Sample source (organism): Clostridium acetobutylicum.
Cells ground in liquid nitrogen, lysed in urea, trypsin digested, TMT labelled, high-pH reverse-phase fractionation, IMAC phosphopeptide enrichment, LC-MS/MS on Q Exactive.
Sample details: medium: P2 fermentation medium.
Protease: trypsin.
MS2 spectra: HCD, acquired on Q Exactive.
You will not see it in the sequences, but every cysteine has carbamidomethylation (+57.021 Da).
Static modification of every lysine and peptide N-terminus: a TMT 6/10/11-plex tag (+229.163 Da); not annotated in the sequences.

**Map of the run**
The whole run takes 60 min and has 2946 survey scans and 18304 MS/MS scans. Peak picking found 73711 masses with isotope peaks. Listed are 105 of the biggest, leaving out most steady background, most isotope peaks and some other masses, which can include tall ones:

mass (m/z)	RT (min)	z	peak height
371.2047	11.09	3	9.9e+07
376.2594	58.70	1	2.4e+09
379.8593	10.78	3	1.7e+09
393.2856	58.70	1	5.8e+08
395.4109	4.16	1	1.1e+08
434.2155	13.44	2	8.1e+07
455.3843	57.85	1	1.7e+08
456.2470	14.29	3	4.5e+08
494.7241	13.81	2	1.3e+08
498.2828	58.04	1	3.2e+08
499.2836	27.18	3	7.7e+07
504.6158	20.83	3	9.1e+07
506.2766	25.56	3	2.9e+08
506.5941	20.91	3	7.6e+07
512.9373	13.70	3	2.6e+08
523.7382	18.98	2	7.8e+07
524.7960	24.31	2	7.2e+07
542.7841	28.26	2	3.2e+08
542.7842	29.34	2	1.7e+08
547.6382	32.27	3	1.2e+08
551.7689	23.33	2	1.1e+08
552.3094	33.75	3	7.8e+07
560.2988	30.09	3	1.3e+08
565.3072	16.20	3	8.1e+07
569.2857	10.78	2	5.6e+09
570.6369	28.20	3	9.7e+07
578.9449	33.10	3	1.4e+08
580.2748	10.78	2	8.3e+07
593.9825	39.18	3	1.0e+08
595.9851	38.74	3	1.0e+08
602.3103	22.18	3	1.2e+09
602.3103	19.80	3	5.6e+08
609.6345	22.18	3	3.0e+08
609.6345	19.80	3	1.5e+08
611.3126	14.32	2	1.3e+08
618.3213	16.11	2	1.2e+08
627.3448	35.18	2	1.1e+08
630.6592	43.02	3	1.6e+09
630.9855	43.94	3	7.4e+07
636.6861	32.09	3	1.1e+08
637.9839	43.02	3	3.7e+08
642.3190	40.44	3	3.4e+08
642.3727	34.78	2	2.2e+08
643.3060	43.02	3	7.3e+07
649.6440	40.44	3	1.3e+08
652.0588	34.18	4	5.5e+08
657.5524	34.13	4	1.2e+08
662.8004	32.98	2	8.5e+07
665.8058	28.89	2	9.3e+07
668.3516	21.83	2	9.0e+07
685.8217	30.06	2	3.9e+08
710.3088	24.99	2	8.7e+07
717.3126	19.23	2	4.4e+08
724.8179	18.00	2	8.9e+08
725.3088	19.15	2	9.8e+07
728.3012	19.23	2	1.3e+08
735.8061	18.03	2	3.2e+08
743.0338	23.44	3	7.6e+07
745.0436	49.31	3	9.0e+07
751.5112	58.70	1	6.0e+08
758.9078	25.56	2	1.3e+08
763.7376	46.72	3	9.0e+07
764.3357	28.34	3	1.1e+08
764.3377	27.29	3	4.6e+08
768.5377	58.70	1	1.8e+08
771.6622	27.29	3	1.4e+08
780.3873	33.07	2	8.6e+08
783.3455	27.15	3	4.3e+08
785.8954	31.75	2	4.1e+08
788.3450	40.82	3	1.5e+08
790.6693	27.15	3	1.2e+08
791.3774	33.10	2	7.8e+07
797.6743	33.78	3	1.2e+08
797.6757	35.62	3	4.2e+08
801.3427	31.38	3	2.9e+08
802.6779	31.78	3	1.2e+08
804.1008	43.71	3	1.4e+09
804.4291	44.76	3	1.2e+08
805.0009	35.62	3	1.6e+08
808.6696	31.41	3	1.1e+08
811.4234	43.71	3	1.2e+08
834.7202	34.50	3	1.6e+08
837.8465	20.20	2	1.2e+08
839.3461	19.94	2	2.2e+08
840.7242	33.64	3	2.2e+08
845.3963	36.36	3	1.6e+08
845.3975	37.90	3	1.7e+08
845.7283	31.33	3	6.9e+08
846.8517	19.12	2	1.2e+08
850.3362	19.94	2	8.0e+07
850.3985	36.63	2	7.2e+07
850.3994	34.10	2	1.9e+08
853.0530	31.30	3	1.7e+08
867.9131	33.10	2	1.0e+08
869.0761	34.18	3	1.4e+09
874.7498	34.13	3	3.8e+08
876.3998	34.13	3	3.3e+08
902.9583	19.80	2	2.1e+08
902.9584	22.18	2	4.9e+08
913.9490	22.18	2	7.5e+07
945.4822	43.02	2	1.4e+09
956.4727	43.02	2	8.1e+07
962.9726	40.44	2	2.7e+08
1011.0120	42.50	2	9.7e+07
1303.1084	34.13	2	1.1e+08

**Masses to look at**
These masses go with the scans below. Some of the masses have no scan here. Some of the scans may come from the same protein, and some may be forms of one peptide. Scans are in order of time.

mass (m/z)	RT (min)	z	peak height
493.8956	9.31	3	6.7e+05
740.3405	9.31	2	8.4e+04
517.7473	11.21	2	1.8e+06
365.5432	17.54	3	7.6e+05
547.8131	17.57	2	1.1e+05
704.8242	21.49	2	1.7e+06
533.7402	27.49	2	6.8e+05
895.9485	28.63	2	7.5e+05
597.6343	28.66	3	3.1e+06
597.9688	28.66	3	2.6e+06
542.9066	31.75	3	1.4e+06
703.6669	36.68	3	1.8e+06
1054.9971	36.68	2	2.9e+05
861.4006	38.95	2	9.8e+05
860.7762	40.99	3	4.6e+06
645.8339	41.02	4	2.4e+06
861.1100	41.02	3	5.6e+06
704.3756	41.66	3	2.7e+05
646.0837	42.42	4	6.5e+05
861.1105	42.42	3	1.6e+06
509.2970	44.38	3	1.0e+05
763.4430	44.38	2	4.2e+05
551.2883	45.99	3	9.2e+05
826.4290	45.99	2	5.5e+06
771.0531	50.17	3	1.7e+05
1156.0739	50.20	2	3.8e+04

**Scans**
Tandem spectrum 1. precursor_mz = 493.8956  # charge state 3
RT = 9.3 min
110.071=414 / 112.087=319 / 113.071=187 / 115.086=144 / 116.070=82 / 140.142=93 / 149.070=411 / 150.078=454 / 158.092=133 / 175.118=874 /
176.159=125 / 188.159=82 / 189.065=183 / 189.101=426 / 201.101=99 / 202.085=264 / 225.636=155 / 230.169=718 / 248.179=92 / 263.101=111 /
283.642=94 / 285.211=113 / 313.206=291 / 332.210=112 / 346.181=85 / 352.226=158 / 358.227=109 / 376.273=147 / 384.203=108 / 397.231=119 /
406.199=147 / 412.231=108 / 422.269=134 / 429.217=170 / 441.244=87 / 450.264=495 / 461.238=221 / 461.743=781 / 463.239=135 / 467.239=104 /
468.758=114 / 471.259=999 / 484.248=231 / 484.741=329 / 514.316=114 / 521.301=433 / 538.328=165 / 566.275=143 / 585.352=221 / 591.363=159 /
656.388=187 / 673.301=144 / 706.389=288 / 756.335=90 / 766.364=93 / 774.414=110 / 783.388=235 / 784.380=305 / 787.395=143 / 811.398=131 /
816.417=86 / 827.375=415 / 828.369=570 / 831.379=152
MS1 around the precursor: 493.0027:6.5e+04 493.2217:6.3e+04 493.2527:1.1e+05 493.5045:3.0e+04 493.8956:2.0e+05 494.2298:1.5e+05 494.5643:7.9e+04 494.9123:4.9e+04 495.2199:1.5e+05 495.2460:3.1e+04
Ion assignments:
- 110.071: immonium H
- 112.087: immonium R-NH3
- 158.092: y(1)-NH3
- 175.118: y(1)
- 230.169: cleaved tag
- 283.642: y(5)-H3PO4^2+
- 346.181: y(3)
- 358.227: b(1)
- 429.217: y(4)-H3PO4
- 461.238: precursor-H3PO4^3+
- 514.316: b(3)
- 566.275: y(5)-H3PO4
- 585.352: b(4)
- 656.388: b(5)
- 816.417: b(6)
Rank 1: QVGAACHT(ph)GNR
Conf.: very strong
Source protein: Phosphoribosyl-AMP cyclohydrolase (hisI, Q97KH7)

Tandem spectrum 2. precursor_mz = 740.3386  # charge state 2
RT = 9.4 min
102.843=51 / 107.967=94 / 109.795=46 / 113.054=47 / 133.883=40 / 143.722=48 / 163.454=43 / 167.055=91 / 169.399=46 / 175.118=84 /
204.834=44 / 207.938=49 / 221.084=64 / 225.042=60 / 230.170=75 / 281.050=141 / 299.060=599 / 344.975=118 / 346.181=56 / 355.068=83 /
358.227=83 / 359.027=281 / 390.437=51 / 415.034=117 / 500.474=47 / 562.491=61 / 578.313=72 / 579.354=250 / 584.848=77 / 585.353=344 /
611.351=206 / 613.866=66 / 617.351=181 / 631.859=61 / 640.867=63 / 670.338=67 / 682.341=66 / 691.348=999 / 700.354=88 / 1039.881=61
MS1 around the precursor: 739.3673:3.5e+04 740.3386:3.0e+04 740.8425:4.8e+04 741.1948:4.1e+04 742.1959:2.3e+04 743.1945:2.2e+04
The same neutral mass as scan 1, at another charge and at about the same time. Recurring here: that scan's b(1), b(4), y(1) and y(3).
Ion assignments:
- 175.118: y(1)
- 230.170: cleaved tag
- 346.181: y(3)
- 358.227: b(1)
- 585.353: b(4)
- 691.348: precursor-H3PO4^2+
Rank 1: QVGAACHT(ph)GNR
Conf.: strong
Source protein: Phosphoribosyl-AMP cyclohydrolase (hisI, Q97KH7)

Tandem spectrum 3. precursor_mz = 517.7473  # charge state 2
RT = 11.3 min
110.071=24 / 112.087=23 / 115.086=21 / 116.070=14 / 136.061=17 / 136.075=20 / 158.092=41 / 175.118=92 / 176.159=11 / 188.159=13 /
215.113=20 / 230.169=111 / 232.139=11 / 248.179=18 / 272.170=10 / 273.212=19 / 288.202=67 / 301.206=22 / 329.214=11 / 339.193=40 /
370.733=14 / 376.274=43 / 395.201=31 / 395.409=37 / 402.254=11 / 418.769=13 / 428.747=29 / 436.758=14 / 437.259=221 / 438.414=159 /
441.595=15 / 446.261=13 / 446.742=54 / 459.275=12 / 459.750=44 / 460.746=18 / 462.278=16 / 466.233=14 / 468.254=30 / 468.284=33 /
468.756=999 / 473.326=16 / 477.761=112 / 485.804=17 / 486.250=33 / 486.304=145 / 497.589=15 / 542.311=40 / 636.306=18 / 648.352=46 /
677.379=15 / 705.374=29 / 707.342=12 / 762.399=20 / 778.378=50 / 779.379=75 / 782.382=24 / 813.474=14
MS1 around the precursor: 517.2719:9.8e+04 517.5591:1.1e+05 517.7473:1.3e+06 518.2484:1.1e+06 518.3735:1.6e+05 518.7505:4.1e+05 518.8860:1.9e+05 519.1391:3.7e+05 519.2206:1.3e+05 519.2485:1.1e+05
Ion assignments:
- 112.087: immonium R-NH3
- 136.075: immonium Y
- 158.092: y(1)-NH3
- 175.118: y(1)
- 215.113: y(2)-NH3
- 230.169: cleaved tag
- 232.139: y(2)
- 273.212: a(1)
- 301.206: b(1)
- 395.201: y(3)
- 402.254: b(2)
- 459.275: b(3)
- 468.756: precursor-H3PO4^2+
- 542.311: b(4)-H3PO4
- 636.306: y(6)-H3PO4
- 705.374: b(5)-H3PO4
- 762.399: b(6)-H3PO4
Rank 1: ATGT(ph)YGR
Conf.: very strong
Source protein: NifU-related domain containing protein (CA_C2565, Q97G09)

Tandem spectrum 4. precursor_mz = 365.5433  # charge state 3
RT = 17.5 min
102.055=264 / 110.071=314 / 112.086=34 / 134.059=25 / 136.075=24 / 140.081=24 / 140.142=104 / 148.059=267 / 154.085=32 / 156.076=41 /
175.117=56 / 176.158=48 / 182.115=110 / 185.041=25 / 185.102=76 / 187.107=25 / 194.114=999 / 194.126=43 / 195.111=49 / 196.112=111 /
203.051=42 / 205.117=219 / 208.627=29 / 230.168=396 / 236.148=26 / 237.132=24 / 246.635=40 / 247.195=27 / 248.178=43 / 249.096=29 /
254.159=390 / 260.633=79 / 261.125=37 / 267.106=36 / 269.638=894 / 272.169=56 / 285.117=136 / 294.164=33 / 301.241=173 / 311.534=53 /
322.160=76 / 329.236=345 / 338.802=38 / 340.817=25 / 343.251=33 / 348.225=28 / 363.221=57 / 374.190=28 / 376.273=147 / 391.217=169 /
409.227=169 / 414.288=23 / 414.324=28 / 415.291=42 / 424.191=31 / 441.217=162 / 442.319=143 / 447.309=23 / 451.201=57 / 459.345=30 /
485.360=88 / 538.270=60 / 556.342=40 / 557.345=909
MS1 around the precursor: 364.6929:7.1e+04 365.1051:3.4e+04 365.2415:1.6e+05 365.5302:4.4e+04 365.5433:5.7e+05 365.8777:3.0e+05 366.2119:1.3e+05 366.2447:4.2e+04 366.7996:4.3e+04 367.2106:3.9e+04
Ion assignments:
- 102.055: immonium E
- 110.071: immonium H
- 112.086: immonium R-NH3
- 134.059: y(2)-H2O^2+
- 148.059: y(1)
- 230.168: cleaved tag
- 254.159: internal PR
- 260.633: y(4)-H2O^2+
- 261.125: y(4)-NH3^2+
- 267.106: y(2)-H2O
- 269.638: y(4)^2+
- 285.117: y(2)
- 294.164: internal RH
- 301.241: a(1)
- 329.236: b(1)
- 391.217: internal PRH
- 414.324: a(2)
- 424.191: y(3)-NH3
- 441.217: y(3)
- 442.319: b(2)
- 538.270: y(4)
- 557.345: b(3)
Rank 1: VIDPRHE
Conf.: strong
Source protein: NifU-related domain containing protein (CA_C2565, Q97G09)

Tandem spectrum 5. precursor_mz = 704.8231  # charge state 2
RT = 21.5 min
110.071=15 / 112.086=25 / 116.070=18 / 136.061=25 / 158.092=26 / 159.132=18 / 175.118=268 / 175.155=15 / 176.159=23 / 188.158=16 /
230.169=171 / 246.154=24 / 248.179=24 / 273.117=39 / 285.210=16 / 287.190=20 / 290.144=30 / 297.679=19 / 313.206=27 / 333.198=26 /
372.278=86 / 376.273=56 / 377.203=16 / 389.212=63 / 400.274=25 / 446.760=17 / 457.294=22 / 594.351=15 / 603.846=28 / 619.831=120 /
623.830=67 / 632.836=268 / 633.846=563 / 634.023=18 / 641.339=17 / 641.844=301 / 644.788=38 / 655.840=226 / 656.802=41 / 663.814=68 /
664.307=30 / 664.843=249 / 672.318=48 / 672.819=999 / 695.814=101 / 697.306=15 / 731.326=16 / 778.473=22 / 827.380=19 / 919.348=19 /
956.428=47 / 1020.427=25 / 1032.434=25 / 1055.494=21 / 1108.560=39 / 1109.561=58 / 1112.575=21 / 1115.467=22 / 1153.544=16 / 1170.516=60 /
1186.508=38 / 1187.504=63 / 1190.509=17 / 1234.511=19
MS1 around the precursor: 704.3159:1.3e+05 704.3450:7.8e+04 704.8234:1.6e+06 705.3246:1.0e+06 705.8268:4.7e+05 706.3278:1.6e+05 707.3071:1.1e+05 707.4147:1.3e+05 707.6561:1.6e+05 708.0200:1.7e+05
Ion assignments:
- 112.086: immonium R-NH3
- 158.092: y(1)-NH3
- 175.118: y(1)
- 230.169: cleaved tag
- 273.117: y(2)-NH3
- 290.144: y(2)
- 377.203: b(1)
- 389.212: y(3)
- 672.819: precursor-CH4SO^2+
- 695.814: precursor-H2O^2+
- 827.380: b(5)-CH4SO
- 919.348: y(7)
- 956.428: b(6)-CH4SO
- 1020.427: b(6)
- 1032.434: y(8)
- 1055.494: b(7)-CH4SO
- 1170.516: b(8)-CH4SO
- 1234.511: b(8)
Rank 1: M(ox)IY(ph)SAEVDR
Conf.: very strong
Source protein: NifU-related domain containing protein (CA_C2565, Q97G09)

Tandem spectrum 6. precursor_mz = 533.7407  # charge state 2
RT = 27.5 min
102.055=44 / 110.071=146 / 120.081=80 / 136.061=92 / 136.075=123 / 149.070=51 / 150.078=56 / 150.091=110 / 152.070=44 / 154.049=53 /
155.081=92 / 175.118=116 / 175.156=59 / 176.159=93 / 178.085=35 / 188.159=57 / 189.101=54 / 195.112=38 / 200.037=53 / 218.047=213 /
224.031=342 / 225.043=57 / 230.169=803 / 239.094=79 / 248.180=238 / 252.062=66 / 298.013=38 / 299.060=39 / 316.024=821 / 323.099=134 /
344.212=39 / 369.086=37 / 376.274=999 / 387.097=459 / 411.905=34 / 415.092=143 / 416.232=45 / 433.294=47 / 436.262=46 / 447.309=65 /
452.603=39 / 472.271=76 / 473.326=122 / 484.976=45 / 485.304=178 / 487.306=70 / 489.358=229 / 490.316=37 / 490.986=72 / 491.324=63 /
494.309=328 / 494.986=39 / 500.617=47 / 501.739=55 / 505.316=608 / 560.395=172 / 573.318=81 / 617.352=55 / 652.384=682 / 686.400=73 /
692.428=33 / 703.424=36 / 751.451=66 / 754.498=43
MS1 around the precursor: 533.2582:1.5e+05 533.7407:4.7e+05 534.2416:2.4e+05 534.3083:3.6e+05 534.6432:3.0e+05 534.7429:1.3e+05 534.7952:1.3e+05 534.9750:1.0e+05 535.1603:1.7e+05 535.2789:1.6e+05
Ion assignments: no ion series assigned
Rank 1: unidentified

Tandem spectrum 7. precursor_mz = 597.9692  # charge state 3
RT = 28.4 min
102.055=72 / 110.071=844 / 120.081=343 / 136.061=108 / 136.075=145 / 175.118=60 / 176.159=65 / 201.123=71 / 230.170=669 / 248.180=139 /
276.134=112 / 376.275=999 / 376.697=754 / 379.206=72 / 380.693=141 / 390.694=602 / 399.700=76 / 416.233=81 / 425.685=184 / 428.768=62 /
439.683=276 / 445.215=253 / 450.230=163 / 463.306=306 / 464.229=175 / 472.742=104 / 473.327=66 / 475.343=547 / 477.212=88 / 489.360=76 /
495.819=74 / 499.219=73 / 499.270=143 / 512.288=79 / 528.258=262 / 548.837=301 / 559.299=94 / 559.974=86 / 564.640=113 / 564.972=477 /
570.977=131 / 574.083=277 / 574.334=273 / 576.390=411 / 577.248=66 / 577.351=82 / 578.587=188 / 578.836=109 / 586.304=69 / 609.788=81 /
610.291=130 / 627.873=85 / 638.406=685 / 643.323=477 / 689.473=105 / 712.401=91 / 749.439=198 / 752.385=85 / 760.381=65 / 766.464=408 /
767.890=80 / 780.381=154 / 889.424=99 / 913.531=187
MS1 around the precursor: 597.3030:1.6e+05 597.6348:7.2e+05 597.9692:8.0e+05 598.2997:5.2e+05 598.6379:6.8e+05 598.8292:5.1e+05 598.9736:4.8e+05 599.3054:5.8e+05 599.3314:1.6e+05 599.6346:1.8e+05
Ion assignments:
- 102.055: immonium E
- 110.071: immonium H
- 120.081: immonium F
- 136.075: immonium Y
- 230.170: cleaved tag
- 276.134: internal FQ
- 376.275: y(1)
- 390.694: b(6)-H3PO4^2+
- 416.233: b(2)
- 439.683: b(6)^2+
- 464.229: b(7)-H3PO4^2+
- 475.343: y(2)
- 499.270: b(3)-H3PO4
- 528.258: b(8)-H3PO4^2+
- 564.972: precursor-H3PO4^3+
- 577.248: b(8)^2+
- 586.304: b(4)-H3PO4
- 609.788: b(9)-H3PO4^2+
- 610.291: b(9)-H3PO4^2+ isotope
- 638.406: y(3)
- 643.323: b(5)-H3PO4
- 749.439: y(4)-NH3
- 766.464: y(4)
- 780.381: b(6)-H3PO4
- 913.531: y(5)
Rank 1: GET(ph)SGHFQYVK via the M+1 peak
Conf.: moderate
Competing matches: GETS(ph)GHFQYVK via the M+1 peak - very weak
The fragments leave the site open.
Source protein: Phosphoribosyl-AMP cyclohydrolase (hisI, Q97KH7)

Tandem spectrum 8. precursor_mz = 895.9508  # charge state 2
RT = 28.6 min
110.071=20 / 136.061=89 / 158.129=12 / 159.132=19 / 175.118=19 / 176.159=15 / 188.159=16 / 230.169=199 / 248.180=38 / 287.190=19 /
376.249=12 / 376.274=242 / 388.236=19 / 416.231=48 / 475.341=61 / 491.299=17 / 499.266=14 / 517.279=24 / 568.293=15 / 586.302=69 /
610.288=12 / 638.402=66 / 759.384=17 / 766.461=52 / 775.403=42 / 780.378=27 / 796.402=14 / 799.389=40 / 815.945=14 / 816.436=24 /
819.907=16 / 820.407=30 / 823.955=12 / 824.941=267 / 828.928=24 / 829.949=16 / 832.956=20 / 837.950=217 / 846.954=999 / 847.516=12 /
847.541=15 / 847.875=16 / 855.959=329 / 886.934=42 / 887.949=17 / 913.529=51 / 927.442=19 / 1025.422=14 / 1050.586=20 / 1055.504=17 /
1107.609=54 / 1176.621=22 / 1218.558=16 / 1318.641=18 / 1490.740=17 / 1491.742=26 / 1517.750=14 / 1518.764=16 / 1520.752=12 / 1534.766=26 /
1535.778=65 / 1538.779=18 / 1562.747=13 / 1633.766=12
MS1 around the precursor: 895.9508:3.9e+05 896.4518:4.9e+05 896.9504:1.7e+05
Ion assignments:
- 110.071: immonium H
- 230.169: cleaved tag
- 287.190: b(1)
- 376.274: y(1)
- 388.236: a(2)
- 416.231: b(2)
- 475.341: y(2)
- 499.266: b(3)-H2O
- 517.279: b(3)
- 586.302: b(4)-H3PO4
- 638.402: y(3)
- 766.461: y(4)
- 780.378: b(6)-H3PO4
- 846.954: precursor-H3PO4^2+
- 886.934: precursor-H2O^2+
- 913.529: y(5)
- 927.442: b(7)-H3PO4
- 1025.422: b(7)
- 1050.586: y(6)
- 1055.504: b(8)-H3PO4
- 1107.609: y(7)
- 1176.621: y(8)-H3PO4
- 1218.558: b(9)-H3PO4
Rank 1: GETS(ph)GHFQYVK
Conf.: very strong
Source protein: Phosphoribosyl-AMP cyclohydrolase (hisI, Q97KH7)

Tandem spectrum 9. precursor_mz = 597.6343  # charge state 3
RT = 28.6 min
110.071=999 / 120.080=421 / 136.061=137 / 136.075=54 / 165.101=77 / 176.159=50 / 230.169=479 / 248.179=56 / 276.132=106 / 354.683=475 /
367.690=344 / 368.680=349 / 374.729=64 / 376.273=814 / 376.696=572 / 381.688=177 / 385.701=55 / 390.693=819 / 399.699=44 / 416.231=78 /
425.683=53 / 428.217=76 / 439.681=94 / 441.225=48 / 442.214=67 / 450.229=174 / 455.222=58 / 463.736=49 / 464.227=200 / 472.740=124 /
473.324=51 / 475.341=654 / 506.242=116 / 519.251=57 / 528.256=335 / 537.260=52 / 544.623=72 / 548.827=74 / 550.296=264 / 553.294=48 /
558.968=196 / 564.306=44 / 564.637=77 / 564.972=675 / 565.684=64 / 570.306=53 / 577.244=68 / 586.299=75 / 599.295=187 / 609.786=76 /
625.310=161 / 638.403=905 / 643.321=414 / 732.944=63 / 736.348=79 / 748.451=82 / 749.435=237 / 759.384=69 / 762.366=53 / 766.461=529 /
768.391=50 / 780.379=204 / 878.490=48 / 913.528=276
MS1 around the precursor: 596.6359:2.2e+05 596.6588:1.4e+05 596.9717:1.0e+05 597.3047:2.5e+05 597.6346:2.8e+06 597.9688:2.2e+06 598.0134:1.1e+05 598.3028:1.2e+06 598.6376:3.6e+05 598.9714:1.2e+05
Same neutral mass as scan 8, in a different charge state and at about the same time. The peaks in common include that scan's b(2), y(1), y(2), y(3), y(4) and y(5).
Ion assignments:
- 110.071: immonium H
- 120.080: immonium F
- 136.075: immonium Y
- 230.169: cleaved tag
- 276.132: internal FQ
- 376.273: y(1)
- 390.693: b(6)-H3PO4^2+
- 416.231: b(2)
- 439.681: b(6)^2+
- 464.227: b(7)-H3PO4^2+
- 475.341: y(2)
- 528.256: b(8)-H3PO4^2+
- 564.972: precursor-H3PO4^3+
- 577.244: b(8)^2+
- 586.299: b(4)-H3PO4
- 609.786: b(9)-H3PO4^2+
- 638.403: y(3)
- 643.321: b(5)-H3PO4
- 748.451: y(4)-H2O
- 749.435: y(4)-NH3
- 766.461: y(4)
- 780.379: b(6)-H3PO4
- 913.528: y(5)
Rank 1: GETS(ph)GHFQYVK
Conf.: moderate
Competing matches: GET(ph)SGHFQYVK - very weak
The fragments leave the site open.
Source protein: Phosphoribosyl-AMP cyclohydrolase (hisI, Q97KH7)

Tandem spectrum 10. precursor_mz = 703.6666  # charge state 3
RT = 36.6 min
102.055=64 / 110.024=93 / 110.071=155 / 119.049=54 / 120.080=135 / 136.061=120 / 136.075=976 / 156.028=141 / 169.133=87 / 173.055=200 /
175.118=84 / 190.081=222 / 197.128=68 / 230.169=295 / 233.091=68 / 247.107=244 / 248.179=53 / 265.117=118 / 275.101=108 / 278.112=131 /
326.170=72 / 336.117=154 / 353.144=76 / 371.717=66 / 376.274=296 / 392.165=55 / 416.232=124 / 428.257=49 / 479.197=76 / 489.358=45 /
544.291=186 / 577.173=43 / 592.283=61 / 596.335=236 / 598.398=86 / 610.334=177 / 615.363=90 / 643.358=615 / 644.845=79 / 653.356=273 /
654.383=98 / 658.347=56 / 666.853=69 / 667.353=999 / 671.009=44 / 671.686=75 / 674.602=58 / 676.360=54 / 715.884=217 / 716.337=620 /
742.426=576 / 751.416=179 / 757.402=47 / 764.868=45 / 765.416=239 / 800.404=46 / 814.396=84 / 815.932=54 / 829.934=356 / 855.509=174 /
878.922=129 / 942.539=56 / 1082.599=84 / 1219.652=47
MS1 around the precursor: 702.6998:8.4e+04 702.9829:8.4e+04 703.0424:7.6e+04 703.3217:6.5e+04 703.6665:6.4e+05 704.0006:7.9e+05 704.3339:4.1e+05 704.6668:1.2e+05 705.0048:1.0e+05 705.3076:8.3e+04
Ion assignments:
- 102.055: immonium E
- 110.071: immonium H
- 136.075: immonium Y
- 169.133: internal PV-CO
- 173.055: y(2)-NH3
- 190.081: y(2)
- 197.128: internal PV
- 230.169: cleaved tag
- 278.112: internal YN
- 326.170: internal PVE
- 336.117: y(3)-NH3
- 353.144: y(3)
- 416.232: b(2)
- 544.291: b(4)
- 610.334: b(11)-H3PO4^2+
- 615.363: a(5)
- 643.358: b(5)
- 667.353: b(12)-H3PO4^2+
- 671.009: precursor-H3PO4^3+
- 715.884: b(13)-H3PO4^2+
- 716.337: b(12)^2+
- 742.426: b(6)
- 764.868: b(13)^2+
- 765.416: b(14)-H3PO4^2+
- 814.396: b(14)^2+
- 829.934: b(15)-H3PO4^2+
- 855.509: b(7)
- 878.922: b(15)^2+
- 942.539: b(8)
- 1082.599: b(10)-H3PO4
- 1219.652: b(11)-H3PO4
Rank 1: ADAGVVISAS(ph)HNPVEYNG
Conf.: strong
Source protein: Phosphoglucosamine mutase (glmM, Q97LS0)

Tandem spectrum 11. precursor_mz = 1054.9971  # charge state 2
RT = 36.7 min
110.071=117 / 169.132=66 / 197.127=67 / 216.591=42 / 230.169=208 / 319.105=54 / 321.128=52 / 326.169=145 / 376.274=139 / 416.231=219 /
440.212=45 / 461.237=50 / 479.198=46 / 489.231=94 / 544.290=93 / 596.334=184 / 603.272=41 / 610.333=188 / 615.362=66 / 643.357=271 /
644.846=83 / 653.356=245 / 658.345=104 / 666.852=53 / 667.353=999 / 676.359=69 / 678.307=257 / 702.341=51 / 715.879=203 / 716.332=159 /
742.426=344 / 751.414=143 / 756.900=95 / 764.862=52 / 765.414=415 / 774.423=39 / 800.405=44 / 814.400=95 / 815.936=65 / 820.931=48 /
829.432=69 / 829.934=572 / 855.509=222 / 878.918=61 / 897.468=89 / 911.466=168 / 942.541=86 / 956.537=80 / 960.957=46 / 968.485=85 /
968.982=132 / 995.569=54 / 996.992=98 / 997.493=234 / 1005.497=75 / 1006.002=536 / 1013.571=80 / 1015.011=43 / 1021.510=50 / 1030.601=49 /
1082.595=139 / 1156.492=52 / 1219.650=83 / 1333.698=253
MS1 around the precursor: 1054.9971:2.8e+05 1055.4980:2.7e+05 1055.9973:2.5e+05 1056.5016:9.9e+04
Same neutral mass as scan 10, in a different charge state and at about the same time. Recurring here: that scan's b(4), b(5), b(6), b(7), b(8), b(13)^2+, b(14)^2+ and b(15)^2+.
Ion assignments:
- 110.071: immonium H
- 169.132: internal PV-CO
- 197.127: internal PV
- 230.169: cleaved tag
- 326.169: internal PVE
- 416.231: b(2)
- 440.212: internal NPVE
- 489.231: internal PVEY
- 544.290: b(4)
- 603.272: internal PVEYN
- 610.333: b(11)-H3PO4^2+
- 615.362: a(5)
- 643.357: b(5)
- 667.353: b(12)-H3PO4^2+
- 678.307: y(6)
- 715.879: b(13)-H3PO4^2+
- 742.426: b(6)
- 764.862: b(13)^2+
- 765.414: b(14)-H3PO4^2+
- 814.400: b(14)^2+
- 829.934: b(15)-H3PO4^2+
- 855.509: b(7)
- 878.918: b(15)^2+
- 911.466: b(16)-H3PO4^2+
- 942.541: b(8)
- 968.485: b(17)-H3PO4^2+
- 968.982: b(17)-H3PO4^2+ isotope
- 995.569: b(9)-H2O
- 1006.002: precursor-H3PO4^2+
- 1013.571: b(9)
- 1082.595: b(10)-H3PO4
- 1156.492: y(11)-H3PO4
- 1219.650: b(11)-H3PO4
- 1333.698: b(12)-H3PO4
Rank 1: ADAGVVISAS(ph)HNPVEYNG
Conf.: very strong
Source protein: Phosphoglucosamine mutase (glmM, Q97LS0)

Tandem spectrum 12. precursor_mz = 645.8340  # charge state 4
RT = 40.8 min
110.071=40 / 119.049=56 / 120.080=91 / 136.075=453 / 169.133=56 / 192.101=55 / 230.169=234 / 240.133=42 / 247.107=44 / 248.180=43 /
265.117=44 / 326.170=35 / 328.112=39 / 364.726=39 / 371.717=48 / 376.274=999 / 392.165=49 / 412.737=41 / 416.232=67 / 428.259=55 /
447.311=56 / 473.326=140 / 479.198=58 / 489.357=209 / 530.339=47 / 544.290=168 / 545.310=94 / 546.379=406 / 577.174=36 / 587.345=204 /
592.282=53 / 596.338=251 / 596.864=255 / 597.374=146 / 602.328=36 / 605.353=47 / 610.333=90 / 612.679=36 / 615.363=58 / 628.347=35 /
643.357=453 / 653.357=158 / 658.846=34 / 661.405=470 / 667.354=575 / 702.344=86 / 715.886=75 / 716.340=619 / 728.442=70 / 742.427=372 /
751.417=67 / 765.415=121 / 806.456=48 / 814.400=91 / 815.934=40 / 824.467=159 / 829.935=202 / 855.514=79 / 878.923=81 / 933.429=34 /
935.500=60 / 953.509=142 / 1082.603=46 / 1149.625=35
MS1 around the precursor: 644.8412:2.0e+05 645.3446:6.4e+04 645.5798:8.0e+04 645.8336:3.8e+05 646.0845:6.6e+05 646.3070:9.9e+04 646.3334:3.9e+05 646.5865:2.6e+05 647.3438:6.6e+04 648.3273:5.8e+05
Against scan 11, the neutral mass is about 471.33 Da heavier. The peaks in common include scan 11's b(2), b(4), b(5), b(6), b(7), b(14)^2+ and b(15)^2+. Shifted by that mass: that scan's y(6) to 1149.625 (y(8) here).
Ion assignments:
- 110.071: immonium H
- 136.075: immonium Y
- 230.169: cleaved tag
- 326.170: internal PVE
- 376.274: y(1)
- 412.737: y(5)^2+
- 416.232: b(2)
- 489.357: y(2)
- 544.290: b(4)
- 546.379: y(3)
- 610.333: b(11)-H3PO4^2+
- 615.363: a(5)
- 643.357: b(5)
- 661.405: y(4)
- 667.354: b(12)-H3PO4^2+
- 715.886: b(13)-H3PO4^2+
- 716.340: b(12)^2+
- 742.427: b(6)
- 765.415: b(14)-H3PO4^2+
- 814.400: b(14)^2+
- 824.467: y(5)
- 829.935: b(15)-H3PO4^2+
- 855.514: b(7)
- 878.923: b(15)^2+
- 935.500: y(6)-H2O
- 953.509: y(6)
- 1082.603: b(10)-H3PO4
- 1149.625: y(8)
Rank 1: ADAGVVISAS(ph)HNPVEYN(deam)GIK
Conf.: strong
Source protein: Phosphoglucosamine mutase (glmM, Q97LS0)

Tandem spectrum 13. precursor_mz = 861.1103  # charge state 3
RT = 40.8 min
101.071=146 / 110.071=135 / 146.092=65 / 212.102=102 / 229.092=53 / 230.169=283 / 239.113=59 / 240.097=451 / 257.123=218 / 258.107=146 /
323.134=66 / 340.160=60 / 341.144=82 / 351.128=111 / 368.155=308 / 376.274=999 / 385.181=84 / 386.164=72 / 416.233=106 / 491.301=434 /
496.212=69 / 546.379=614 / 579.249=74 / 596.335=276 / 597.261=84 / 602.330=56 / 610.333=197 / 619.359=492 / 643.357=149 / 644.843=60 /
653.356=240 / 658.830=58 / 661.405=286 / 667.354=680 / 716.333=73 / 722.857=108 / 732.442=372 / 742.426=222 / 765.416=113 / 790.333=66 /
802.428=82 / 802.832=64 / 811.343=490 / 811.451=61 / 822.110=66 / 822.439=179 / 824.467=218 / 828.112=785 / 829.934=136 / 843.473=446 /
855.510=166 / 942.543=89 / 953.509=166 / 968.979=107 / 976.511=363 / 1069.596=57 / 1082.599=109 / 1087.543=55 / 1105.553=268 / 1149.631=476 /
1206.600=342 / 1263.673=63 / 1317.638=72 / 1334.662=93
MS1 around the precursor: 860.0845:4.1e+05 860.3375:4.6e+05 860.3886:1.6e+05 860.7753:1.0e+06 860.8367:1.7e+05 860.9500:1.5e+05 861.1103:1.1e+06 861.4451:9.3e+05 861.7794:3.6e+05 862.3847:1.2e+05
Ion assignments:
- 110.071: immonium H
- 212.102: internal NP
- 230.169: cleaved tag
- 376.274: y(1)
- 416.233: b(2)
- 546.379: y(3)
- 610.333: b(11)-H3PO4^2+
- 643.357: b(5)
- 661.405: y(4)
- 667.354: b(12)-H3PO4^2+
- 742.426: b(6)
- 765.416: b(14)-H3PO4^2+
- 824.467: y(5)
- 828.112: precursor-H3PO4^3+
- 829.934: b(15)-H3PO4^2+
- 855.510: b(7)
- 942.543: b(8)
- 953.509: y(6)
- 968.979: b(17)-H3PO4^2+
- 1082.599: b(10)-H3PO4
- 1149.631: y(8)
- 1263.673: y(9)
- 1317.638: b(11)
Rank 1: ADAGVVISAS(ph)HNPVEYN(deam)GIK via the M+1 peak
Conf.: strong
Source protein: Phosphoglucosamine mutase (glmM, Q97LS0)

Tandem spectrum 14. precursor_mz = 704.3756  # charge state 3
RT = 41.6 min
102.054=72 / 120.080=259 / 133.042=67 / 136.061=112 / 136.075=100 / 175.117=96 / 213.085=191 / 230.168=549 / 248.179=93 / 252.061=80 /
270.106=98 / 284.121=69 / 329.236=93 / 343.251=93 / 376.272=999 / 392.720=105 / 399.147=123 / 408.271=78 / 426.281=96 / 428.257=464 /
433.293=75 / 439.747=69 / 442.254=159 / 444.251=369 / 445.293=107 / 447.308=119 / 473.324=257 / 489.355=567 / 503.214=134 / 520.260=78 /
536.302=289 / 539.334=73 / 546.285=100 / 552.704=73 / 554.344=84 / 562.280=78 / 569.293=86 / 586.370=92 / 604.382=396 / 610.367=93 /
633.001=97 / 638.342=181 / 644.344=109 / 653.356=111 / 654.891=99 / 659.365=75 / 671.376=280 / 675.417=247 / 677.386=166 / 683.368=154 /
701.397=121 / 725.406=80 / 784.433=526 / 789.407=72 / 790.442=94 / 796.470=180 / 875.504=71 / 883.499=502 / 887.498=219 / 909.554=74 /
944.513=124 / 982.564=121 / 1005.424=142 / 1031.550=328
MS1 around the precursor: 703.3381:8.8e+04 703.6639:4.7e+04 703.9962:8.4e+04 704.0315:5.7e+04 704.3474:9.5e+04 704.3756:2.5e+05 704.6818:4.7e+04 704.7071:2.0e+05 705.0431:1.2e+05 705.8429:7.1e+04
Ion assignments:
- 213.085: internal PD
- 230.168: cleaved tag
- 270.106: internal GPD
- 284.121: internal PDA
- 343.251: b(1)
- 376.272: y(1)
- 399.147: internal PDAD
- 444.251: y(6)^2+
- 489.355: y(2)
- 586.370: b(4)
- 604.382: y(3)
- 675.417: y(4)
- 701.397: b(5)
- 784.433: b(6)-H3PO4
- 790.442: y(5)
- 883.499: b(7)-H3PO4
- 887.498: y(6)
- 944.513: y(7)
- 982.564: b(8)-H3PO4
- 1031.550: y(8)
Rank 1: LSVGDT(ph)VVSGPDADIK
Conf.: very strong
Source protein: Large ribosomal subunit protein uL2 (rplB, Q97EI1)

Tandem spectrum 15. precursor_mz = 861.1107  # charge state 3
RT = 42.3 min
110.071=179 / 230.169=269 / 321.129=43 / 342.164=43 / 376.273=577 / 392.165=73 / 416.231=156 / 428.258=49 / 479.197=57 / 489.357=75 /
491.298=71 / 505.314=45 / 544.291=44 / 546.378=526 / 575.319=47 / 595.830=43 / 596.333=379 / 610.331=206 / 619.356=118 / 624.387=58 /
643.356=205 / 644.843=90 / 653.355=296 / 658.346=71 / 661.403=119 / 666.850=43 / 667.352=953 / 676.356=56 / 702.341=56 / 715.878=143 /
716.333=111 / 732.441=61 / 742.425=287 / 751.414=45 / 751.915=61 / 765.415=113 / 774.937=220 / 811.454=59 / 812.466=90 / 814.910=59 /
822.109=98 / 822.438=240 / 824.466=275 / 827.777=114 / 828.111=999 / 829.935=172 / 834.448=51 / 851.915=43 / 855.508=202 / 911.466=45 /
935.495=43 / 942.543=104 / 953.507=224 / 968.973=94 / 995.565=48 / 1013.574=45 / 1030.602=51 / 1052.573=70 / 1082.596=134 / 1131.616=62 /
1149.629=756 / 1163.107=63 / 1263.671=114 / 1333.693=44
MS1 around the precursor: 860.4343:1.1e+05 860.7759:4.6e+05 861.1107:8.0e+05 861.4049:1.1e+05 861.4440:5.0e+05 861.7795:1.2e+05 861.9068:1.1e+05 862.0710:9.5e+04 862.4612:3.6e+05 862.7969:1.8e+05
Ion assignments:
- 110.071: immonium H
- 230.169: cleaved tag
- 376.273: y(1)
- 416.231: b(2)
- 489.357: y(2)
- 544.291: b(4)
- 546.378: y(3)
- 575.319: y(8)^2+
- 610.331: b(11)-H3PO4^2+
- 643.356: b(5)
- 661.403: y(4)
- 667.352: b(12)-H3PO4^2+
- 715.878: b(13)-H3PO4^2+
- 742.425: b(6)
- 765.415: b(14)-H3PO4^2+
- 824.466: y(5)
- 828.111: precursor-H3PO4^3+
- 829.935: b(15)-H3PO4^2+
- 855.508: b(7)
- 911.466: b(16)-H3PO4^2+
- 935.495: y(6)-H2O
- 942.543: b(8)
- 953.507: y(6)
- 968.973: b(17)-H3PO4^2+
- 995.565: b(9)-H2O
- 1013.574: b(9)
- 1052.573: y(7)
- 1082.596: b(10)-H3PO4
- 1131.616: y(8)-H2O
- 1149.629: y(8)
- 1263.671: y(9)
- 1333.693: b(12)-H3PO4
Rank 1: ADAGVVISAS(ph)HNPVEYN(deam)GIK via the M+1 peak
Conf.: strong
Source protein: Phosphoglucosamine mutase (glmM, Q97LS0)

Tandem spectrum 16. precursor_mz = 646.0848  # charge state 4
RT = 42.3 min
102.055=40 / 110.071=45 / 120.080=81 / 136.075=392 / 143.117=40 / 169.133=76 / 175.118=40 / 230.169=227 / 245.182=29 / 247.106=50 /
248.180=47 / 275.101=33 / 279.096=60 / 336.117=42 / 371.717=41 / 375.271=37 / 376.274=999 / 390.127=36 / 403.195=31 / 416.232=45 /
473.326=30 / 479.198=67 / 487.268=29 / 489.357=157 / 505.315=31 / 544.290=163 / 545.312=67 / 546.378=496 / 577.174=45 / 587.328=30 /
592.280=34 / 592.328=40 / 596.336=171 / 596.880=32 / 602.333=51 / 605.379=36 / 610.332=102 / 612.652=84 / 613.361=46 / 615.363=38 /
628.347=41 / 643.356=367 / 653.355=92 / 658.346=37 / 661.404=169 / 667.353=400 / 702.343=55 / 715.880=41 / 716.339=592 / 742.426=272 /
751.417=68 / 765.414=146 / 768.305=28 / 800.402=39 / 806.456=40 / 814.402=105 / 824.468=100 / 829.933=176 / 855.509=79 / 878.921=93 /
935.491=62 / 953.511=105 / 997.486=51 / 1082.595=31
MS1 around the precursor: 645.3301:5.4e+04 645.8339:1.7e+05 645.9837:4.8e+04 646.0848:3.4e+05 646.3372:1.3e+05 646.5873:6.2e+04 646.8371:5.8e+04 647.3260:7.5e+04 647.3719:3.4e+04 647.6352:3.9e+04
Ion assignments:
- 102.055: immonium E
- 110.071: immonium H
- 136.075: immonium Y
- 230.169: cleaved tag
- 245.182: y(2)^2+
- 279.096: internal YN(deam)
- 336.117: internal YN(deam)G
- 376.274: y(1)
- 416.232: b(2)
- 487.268: b(3)
- 489.357: y(2)
- 544.290: b(4)
- 546.378: y(3)
- 610.332: b(11)-H3PO4^2+
- 615.363: a(5)
- 643.356: b(5)
- 661.404: y(4)
- 667.353: b(12)-H3PO4^2+
- 715.880: b(13)-H3PO4^2+
- 716.339: b(12)^2+
- 742.426: b(6)
- 765.414: b(14)-H3PO4^2+
- 814.402: b(14)^2+
- 824.468: y(5)
- 829.933: b(15)-H3PO4^2+
- 855.509: b(7)
- 878.921: b(15)^2+
- 935.491: y(6)-H2O
- 953.511: y(6)
- 997.486: b(18)-H3PO4^2+
- 1082.595: b(10)-H3PO4
Rank 1: ADAGVVISAS(ph)HNPVEYN(deam)GIK via the M+1 peak
Conf.: strong
Source protein: Phosphoglucosamine mutase (glmM, Q97LS0)

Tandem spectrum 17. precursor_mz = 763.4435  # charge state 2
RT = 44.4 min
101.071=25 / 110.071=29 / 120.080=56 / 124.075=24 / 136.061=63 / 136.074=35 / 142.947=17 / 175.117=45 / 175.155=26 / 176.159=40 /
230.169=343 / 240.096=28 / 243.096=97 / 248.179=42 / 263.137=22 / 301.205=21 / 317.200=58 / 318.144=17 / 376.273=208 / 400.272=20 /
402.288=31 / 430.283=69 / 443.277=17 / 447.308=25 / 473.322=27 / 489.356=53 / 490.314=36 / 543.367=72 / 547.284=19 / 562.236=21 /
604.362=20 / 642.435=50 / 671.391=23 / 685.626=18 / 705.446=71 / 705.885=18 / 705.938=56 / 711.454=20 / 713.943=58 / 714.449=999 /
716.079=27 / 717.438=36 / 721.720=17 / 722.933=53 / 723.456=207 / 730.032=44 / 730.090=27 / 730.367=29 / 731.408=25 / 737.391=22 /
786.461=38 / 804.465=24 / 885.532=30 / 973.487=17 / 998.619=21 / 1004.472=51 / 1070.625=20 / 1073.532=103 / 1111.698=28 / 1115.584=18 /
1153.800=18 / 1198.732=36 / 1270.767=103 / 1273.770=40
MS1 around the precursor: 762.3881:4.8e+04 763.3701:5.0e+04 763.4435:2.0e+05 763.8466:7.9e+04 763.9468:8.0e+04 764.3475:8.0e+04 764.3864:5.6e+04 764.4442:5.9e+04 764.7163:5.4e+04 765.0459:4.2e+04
Ion assignments:
- 230.169: cleaved tag
- 317.200: b(1)
- 376.273: y(1)
- 402.288: a(2)
- 430.283: b(2)
- 490.314: y(2)
- 543.367: b(3)
- 604.362: y(3)
- 642.435: b(4)
- 711.454: b(5)-H3PO4
- 714.449: precursor-H3PO4^2+
- 717.438: y(4)
- 786.461: y(5)-H3PO4
- 885.532: y(6)-H3PO4
- 998.619: y(7)-H3PO4
- 1111.698: y(8)-H3PO4
Rank 1: SLLVS(ph)LNNK
Conf.: very strong
Source protein: Large ribosomal subunit protein uL2 (rplB, Q97EI1)

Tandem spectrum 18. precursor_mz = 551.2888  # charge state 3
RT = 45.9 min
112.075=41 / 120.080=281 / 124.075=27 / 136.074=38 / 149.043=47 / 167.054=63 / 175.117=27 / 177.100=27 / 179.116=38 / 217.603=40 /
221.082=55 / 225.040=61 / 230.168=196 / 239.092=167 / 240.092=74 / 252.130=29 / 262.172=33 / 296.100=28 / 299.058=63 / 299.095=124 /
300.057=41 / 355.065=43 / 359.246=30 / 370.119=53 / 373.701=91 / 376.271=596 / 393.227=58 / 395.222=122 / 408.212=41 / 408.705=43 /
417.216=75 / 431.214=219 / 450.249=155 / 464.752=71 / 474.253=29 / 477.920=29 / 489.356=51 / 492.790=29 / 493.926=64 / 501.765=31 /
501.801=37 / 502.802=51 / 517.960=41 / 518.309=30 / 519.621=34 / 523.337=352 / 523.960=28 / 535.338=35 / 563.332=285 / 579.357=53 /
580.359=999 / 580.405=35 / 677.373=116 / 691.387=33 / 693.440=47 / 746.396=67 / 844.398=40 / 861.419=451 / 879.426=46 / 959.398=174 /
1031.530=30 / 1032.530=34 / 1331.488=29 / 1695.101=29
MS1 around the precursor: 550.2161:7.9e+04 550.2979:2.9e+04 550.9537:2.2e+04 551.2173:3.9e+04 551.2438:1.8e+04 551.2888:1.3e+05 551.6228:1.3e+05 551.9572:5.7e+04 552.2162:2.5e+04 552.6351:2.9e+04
Ion assignments:
- 120.080: immonium F
- 136.074: immonium Y
- 230.168: cleaved tag
- 262.172: y(2)^2+
- 359.246: y(1)-NH3
- 376.271: y(1)
- 393.227: b(1)
- 450.249: b(2)
- 523.337: y(2)
- 535.338: a(3)
- 563.332: b(3)
- 580.359: y(3)
- 677.373: b(4)
- 693.440: y(4)
- 746.396: b(5)-H3PO4
- 861.419: b(6)-H3PO4
- 959.398: b(6)
- 1031.530: b(8)-H3PO4
- 1032.530: b(8)-H3PO4 isotope
Rank 1: YGLNS(ph)DLGFK
Conf.: very strong
Source protein: Adenylyl-sulfate kinase (cysC, Q97MT8)

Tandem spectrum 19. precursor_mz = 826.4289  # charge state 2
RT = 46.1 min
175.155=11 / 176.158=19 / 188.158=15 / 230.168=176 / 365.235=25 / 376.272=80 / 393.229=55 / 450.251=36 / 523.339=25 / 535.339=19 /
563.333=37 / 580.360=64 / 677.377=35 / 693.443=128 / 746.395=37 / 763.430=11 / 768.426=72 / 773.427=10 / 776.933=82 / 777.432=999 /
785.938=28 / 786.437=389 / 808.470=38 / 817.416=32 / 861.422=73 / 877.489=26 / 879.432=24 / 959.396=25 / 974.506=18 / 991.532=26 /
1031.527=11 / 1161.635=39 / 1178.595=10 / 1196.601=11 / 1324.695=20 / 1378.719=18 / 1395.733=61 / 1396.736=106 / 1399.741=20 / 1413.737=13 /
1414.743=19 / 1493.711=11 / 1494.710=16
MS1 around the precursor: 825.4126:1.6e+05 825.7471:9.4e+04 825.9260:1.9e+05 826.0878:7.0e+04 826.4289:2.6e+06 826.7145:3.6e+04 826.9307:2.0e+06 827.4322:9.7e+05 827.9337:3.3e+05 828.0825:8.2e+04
Same neutral mass as scan 18, in a different charge state and at about the same time. Recurring here: scan 18's b(2), b(3), b(4), b(6), y(1), y(2), y(3) and y(4).
Ion assignments:
- 230.168: cleaved tag
- 365.235: a(1)
- 376.272: y(1)
- 393.229: b(1)
- 450.251: b(2)
- 523.339: y(2)
- 535.339: a(3)
- 563.333: b(3)
- 580.360: y(3)
- 677.377: b(4)
- 693.443: y(4)
- 746.395: b(5)-H3PO4
- 777.432: precursor-H3PO4^2+
- 808.470: y(5)
- 817.416: precursor-H2O^2+
- 861.422: b(6)-H3PO4
- 877.489: y(6)-H3PO4
- 959.396: b(6)
- 974.506: b(7)-H3PO4
- 991.532: y(7)-H3PO4
- 1031.527: b(8)-H3PO4
- 1161.635: y(9)-H3PO4
- 1178.595: b(9)-H3PO4
Rank 1: YGLNS(ph)DLGFK
Conf.: very strong
Source protein: Adenylyl-sulfate kinase (cysC, Q97MT8)

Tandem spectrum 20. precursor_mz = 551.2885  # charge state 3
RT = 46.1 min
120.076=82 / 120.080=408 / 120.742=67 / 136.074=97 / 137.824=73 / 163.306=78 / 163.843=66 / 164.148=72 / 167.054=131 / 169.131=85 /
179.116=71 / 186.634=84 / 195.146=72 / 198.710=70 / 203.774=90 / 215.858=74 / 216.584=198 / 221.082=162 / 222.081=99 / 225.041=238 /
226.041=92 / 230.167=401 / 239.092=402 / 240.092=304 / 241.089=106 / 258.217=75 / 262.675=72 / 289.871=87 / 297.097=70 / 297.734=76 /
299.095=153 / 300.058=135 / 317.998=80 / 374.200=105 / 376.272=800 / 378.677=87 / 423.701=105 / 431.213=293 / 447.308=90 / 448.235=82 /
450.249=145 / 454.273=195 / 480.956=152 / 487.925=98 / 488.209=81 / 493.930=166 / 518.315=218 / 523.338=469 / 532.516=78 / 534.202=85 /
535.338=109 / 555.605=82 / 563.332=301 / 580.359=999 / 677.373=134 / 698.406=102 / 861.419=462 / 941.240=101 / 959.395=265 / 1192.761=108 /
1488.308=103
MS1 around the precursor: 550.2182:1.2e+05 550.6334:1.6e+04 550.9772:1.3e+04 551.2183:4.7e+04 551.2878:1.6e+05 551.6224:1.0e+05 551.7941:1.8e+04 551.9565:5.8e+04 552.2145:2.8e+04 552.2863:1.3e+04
The same neutral mass as scan 19, in a different charge state and at about the same time. Shared peaks include that scan's b(2), b(3), b(4), b(6), y(1), y(2) and y(3).
Ion assignments:
- 120.080: immonium F
- 136.074: immonium Y
- 230.167: cleaved tag
- 376.272: y(1)
- 450.249: b(2)
- 523.338: y(2)
- 535.338: a(3)
- 563.332: b(3)
- 580.359: y(3)
- 677.373: b(4)
- 861.419: b(6)-H3PO4
- 959.395: b(6)
Rank 1: YGLNS(ph)DLGFK
Conf.: very strong
Source protein: Adenylyl-sulfate kinase (cysC, Q97MT8)

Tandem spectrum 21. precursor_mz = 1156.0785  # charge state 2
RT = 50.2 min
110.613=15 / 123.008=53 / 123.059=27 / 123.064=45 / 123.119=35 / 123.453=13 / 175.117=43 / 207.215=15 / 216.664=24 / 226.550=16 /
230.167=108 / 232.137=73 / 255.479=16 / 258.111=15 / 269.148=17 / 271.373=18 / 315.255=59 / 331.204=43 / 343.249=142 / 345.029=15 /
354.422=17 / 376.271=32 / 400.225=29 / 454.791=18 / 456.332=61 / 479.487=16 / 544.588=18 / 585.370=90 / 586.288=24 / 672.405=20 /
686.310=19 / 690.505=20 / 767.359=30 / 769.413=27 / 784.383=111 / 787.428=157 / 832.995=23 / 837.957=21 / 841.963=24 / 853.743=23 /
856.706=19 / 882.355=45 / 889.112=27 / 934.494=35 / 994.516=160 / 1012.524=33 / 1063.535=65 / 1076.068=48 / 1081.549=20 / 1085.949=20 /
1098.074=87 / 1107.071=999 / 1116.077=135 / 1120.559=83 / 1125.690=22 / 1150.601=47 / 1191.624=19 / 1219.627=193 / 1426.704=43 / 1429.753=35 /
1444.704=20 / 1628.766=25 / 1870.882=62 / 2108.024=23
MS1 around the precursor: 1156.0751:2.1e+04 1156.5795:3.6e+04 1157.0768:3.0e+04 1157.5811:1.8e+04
Ion assignments:
- 175.117: y(1)
- 230.167: cleaved tag
- 232.137: y(2)
- 315.255: a(1)
- 331.204: y(3)
- 343.249: b(1)
- 400.225: y(4)-H3PO4
- 456.332: b(2)
- 585.370: b(3)
- 586.288: y(6)-H3PO4
- 672.405: b(4)
- 769.413: b(5)-H2O
- 784.383: y(8)-H3PO4
- 787.428: b(5)
- 882.355: y(8)
- 934.494: b(6)
- 994.516: y(10)-H3PO4
- 1063.535: b(7)
- 1107.071: precursor-H3PO4^2+
- 1120.559: b(8)
- 1150.601: y(12)-H3PO4
- 1191.624: a(9)
- 1219.627: b(9)
- 1426.704: y(14)-H3PO4
- 1429.753: b(11)
- 1628.766: y(16)-H3PO4
- 1870.882: y(18)-H3PO4
Rank 1: IIESDFEGVPLPTGES(ph)VGR
Conf.: very strong
Source protein: Phosphoglucosamine mutase (glmM, Q97LS0)

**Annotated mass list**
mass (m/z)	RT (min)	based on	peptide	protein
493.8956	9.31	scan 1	QVGAACHT(ph)GNR	hisI
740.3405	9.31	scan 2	QVGAACHT(ph)GNR	hisI
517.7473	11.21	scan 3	ATGT(ph)YGR	NifU-related domain containing protein (Q97G09)
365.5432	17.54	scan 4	VIDPRHE	NifU-related domain containing protein (Q97G09)
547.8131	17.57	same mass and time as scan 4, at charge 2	VIDPRHE	NifU-related domain containing protein (Q97G09)
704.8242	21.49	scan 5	M(ox)IY(ph)SAEVDR	NifU-related domain containing protein (Q97G09)
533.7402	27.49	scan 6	unlabelled	-
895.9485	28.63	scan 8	GETS(ph)GHFQYVK	hisI
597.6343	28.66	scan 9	GETS(ph)GHFQYVK (site uncertain)	hisI
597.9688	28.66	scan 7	GET(ph)SGHFQYVK via the M+1 peak (site uncertain)	hisI
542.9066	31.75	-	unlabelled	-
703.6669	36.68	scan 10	ADAGVVISAS(ph)HNPVEYNG	glmM
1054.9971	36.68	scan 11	ADAGVVISAS(ph)HNPVEYNG	glmM
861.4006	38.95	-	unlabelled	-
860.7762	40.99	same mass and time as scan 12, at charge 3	ADAGVVISAS(ph)HNPVEYN(deam)GIK	glmM
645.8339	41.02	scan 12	ADAGVVISAS(ph)HNPVEYN(deam)GIK	glmM
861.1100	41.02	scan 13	ADAGVVISAS(ph)HNPVEYN(deam)GIK via the M+1 peak	glmM
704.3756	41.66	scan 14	LSVGDT(ph)VVSGPDADIK	rplB
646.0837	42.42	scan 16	ADAGVVISAS(ph)HNPVEYN(deam)GIK via the M+1 peak	glmM
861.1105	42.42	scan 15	ADAGVVISAS(ph)HNPVEYN(deam)GIK via the M+1 peak	glmM
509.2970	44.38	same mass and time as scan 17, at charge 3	SLLVS(ph)LNNK	rplB
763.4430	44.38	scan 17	SLLVS(ph)LNNK	rplB
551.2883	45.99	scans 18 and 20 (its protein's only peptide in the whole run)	YGLNS(ph)DLGFK	cysC (rests on one peptide)
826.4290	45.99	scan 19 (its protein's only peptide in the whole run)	YGLNS(ph)DLGFK	cysC (rests on one peptide)
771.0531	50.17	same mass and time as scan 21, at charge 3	IIESDFEGVPLPTGES(ph)VGR	glmM
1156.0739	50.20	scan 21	IIESDFEGVPLPTGES(ph)VGR	glmM

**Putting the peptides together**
- Scans 1, 2, 7, 8 and 9: 2 peptides of Phosphoribosyl-AMP cyclohydrolase (hisI, Q97KH7). These scans cover residues 63-73 and 90-100 of its 115 residues.
- Scans 3, 4 and 5: 3 peptides of NifU-related domain containing protein (CA_C2565, Q97G09). These scans cover residues 1-9, 211-217 and 224-230 of its 230 residues.
- Scans 10, 11, 12, 13, 15, 16 and 21: 3 peptides of Phosphoglucosamine mutase (glmM, Q97LS0). These scans cover residues 91-110 and 130-148 of its 448 residues.
- Scans 14 and 17: 2 peptides of Large ribosomal subunit protein uL2 (rplB, Q97EI1). These scans cover residues 32-40 and 110-125 of its 277 residues.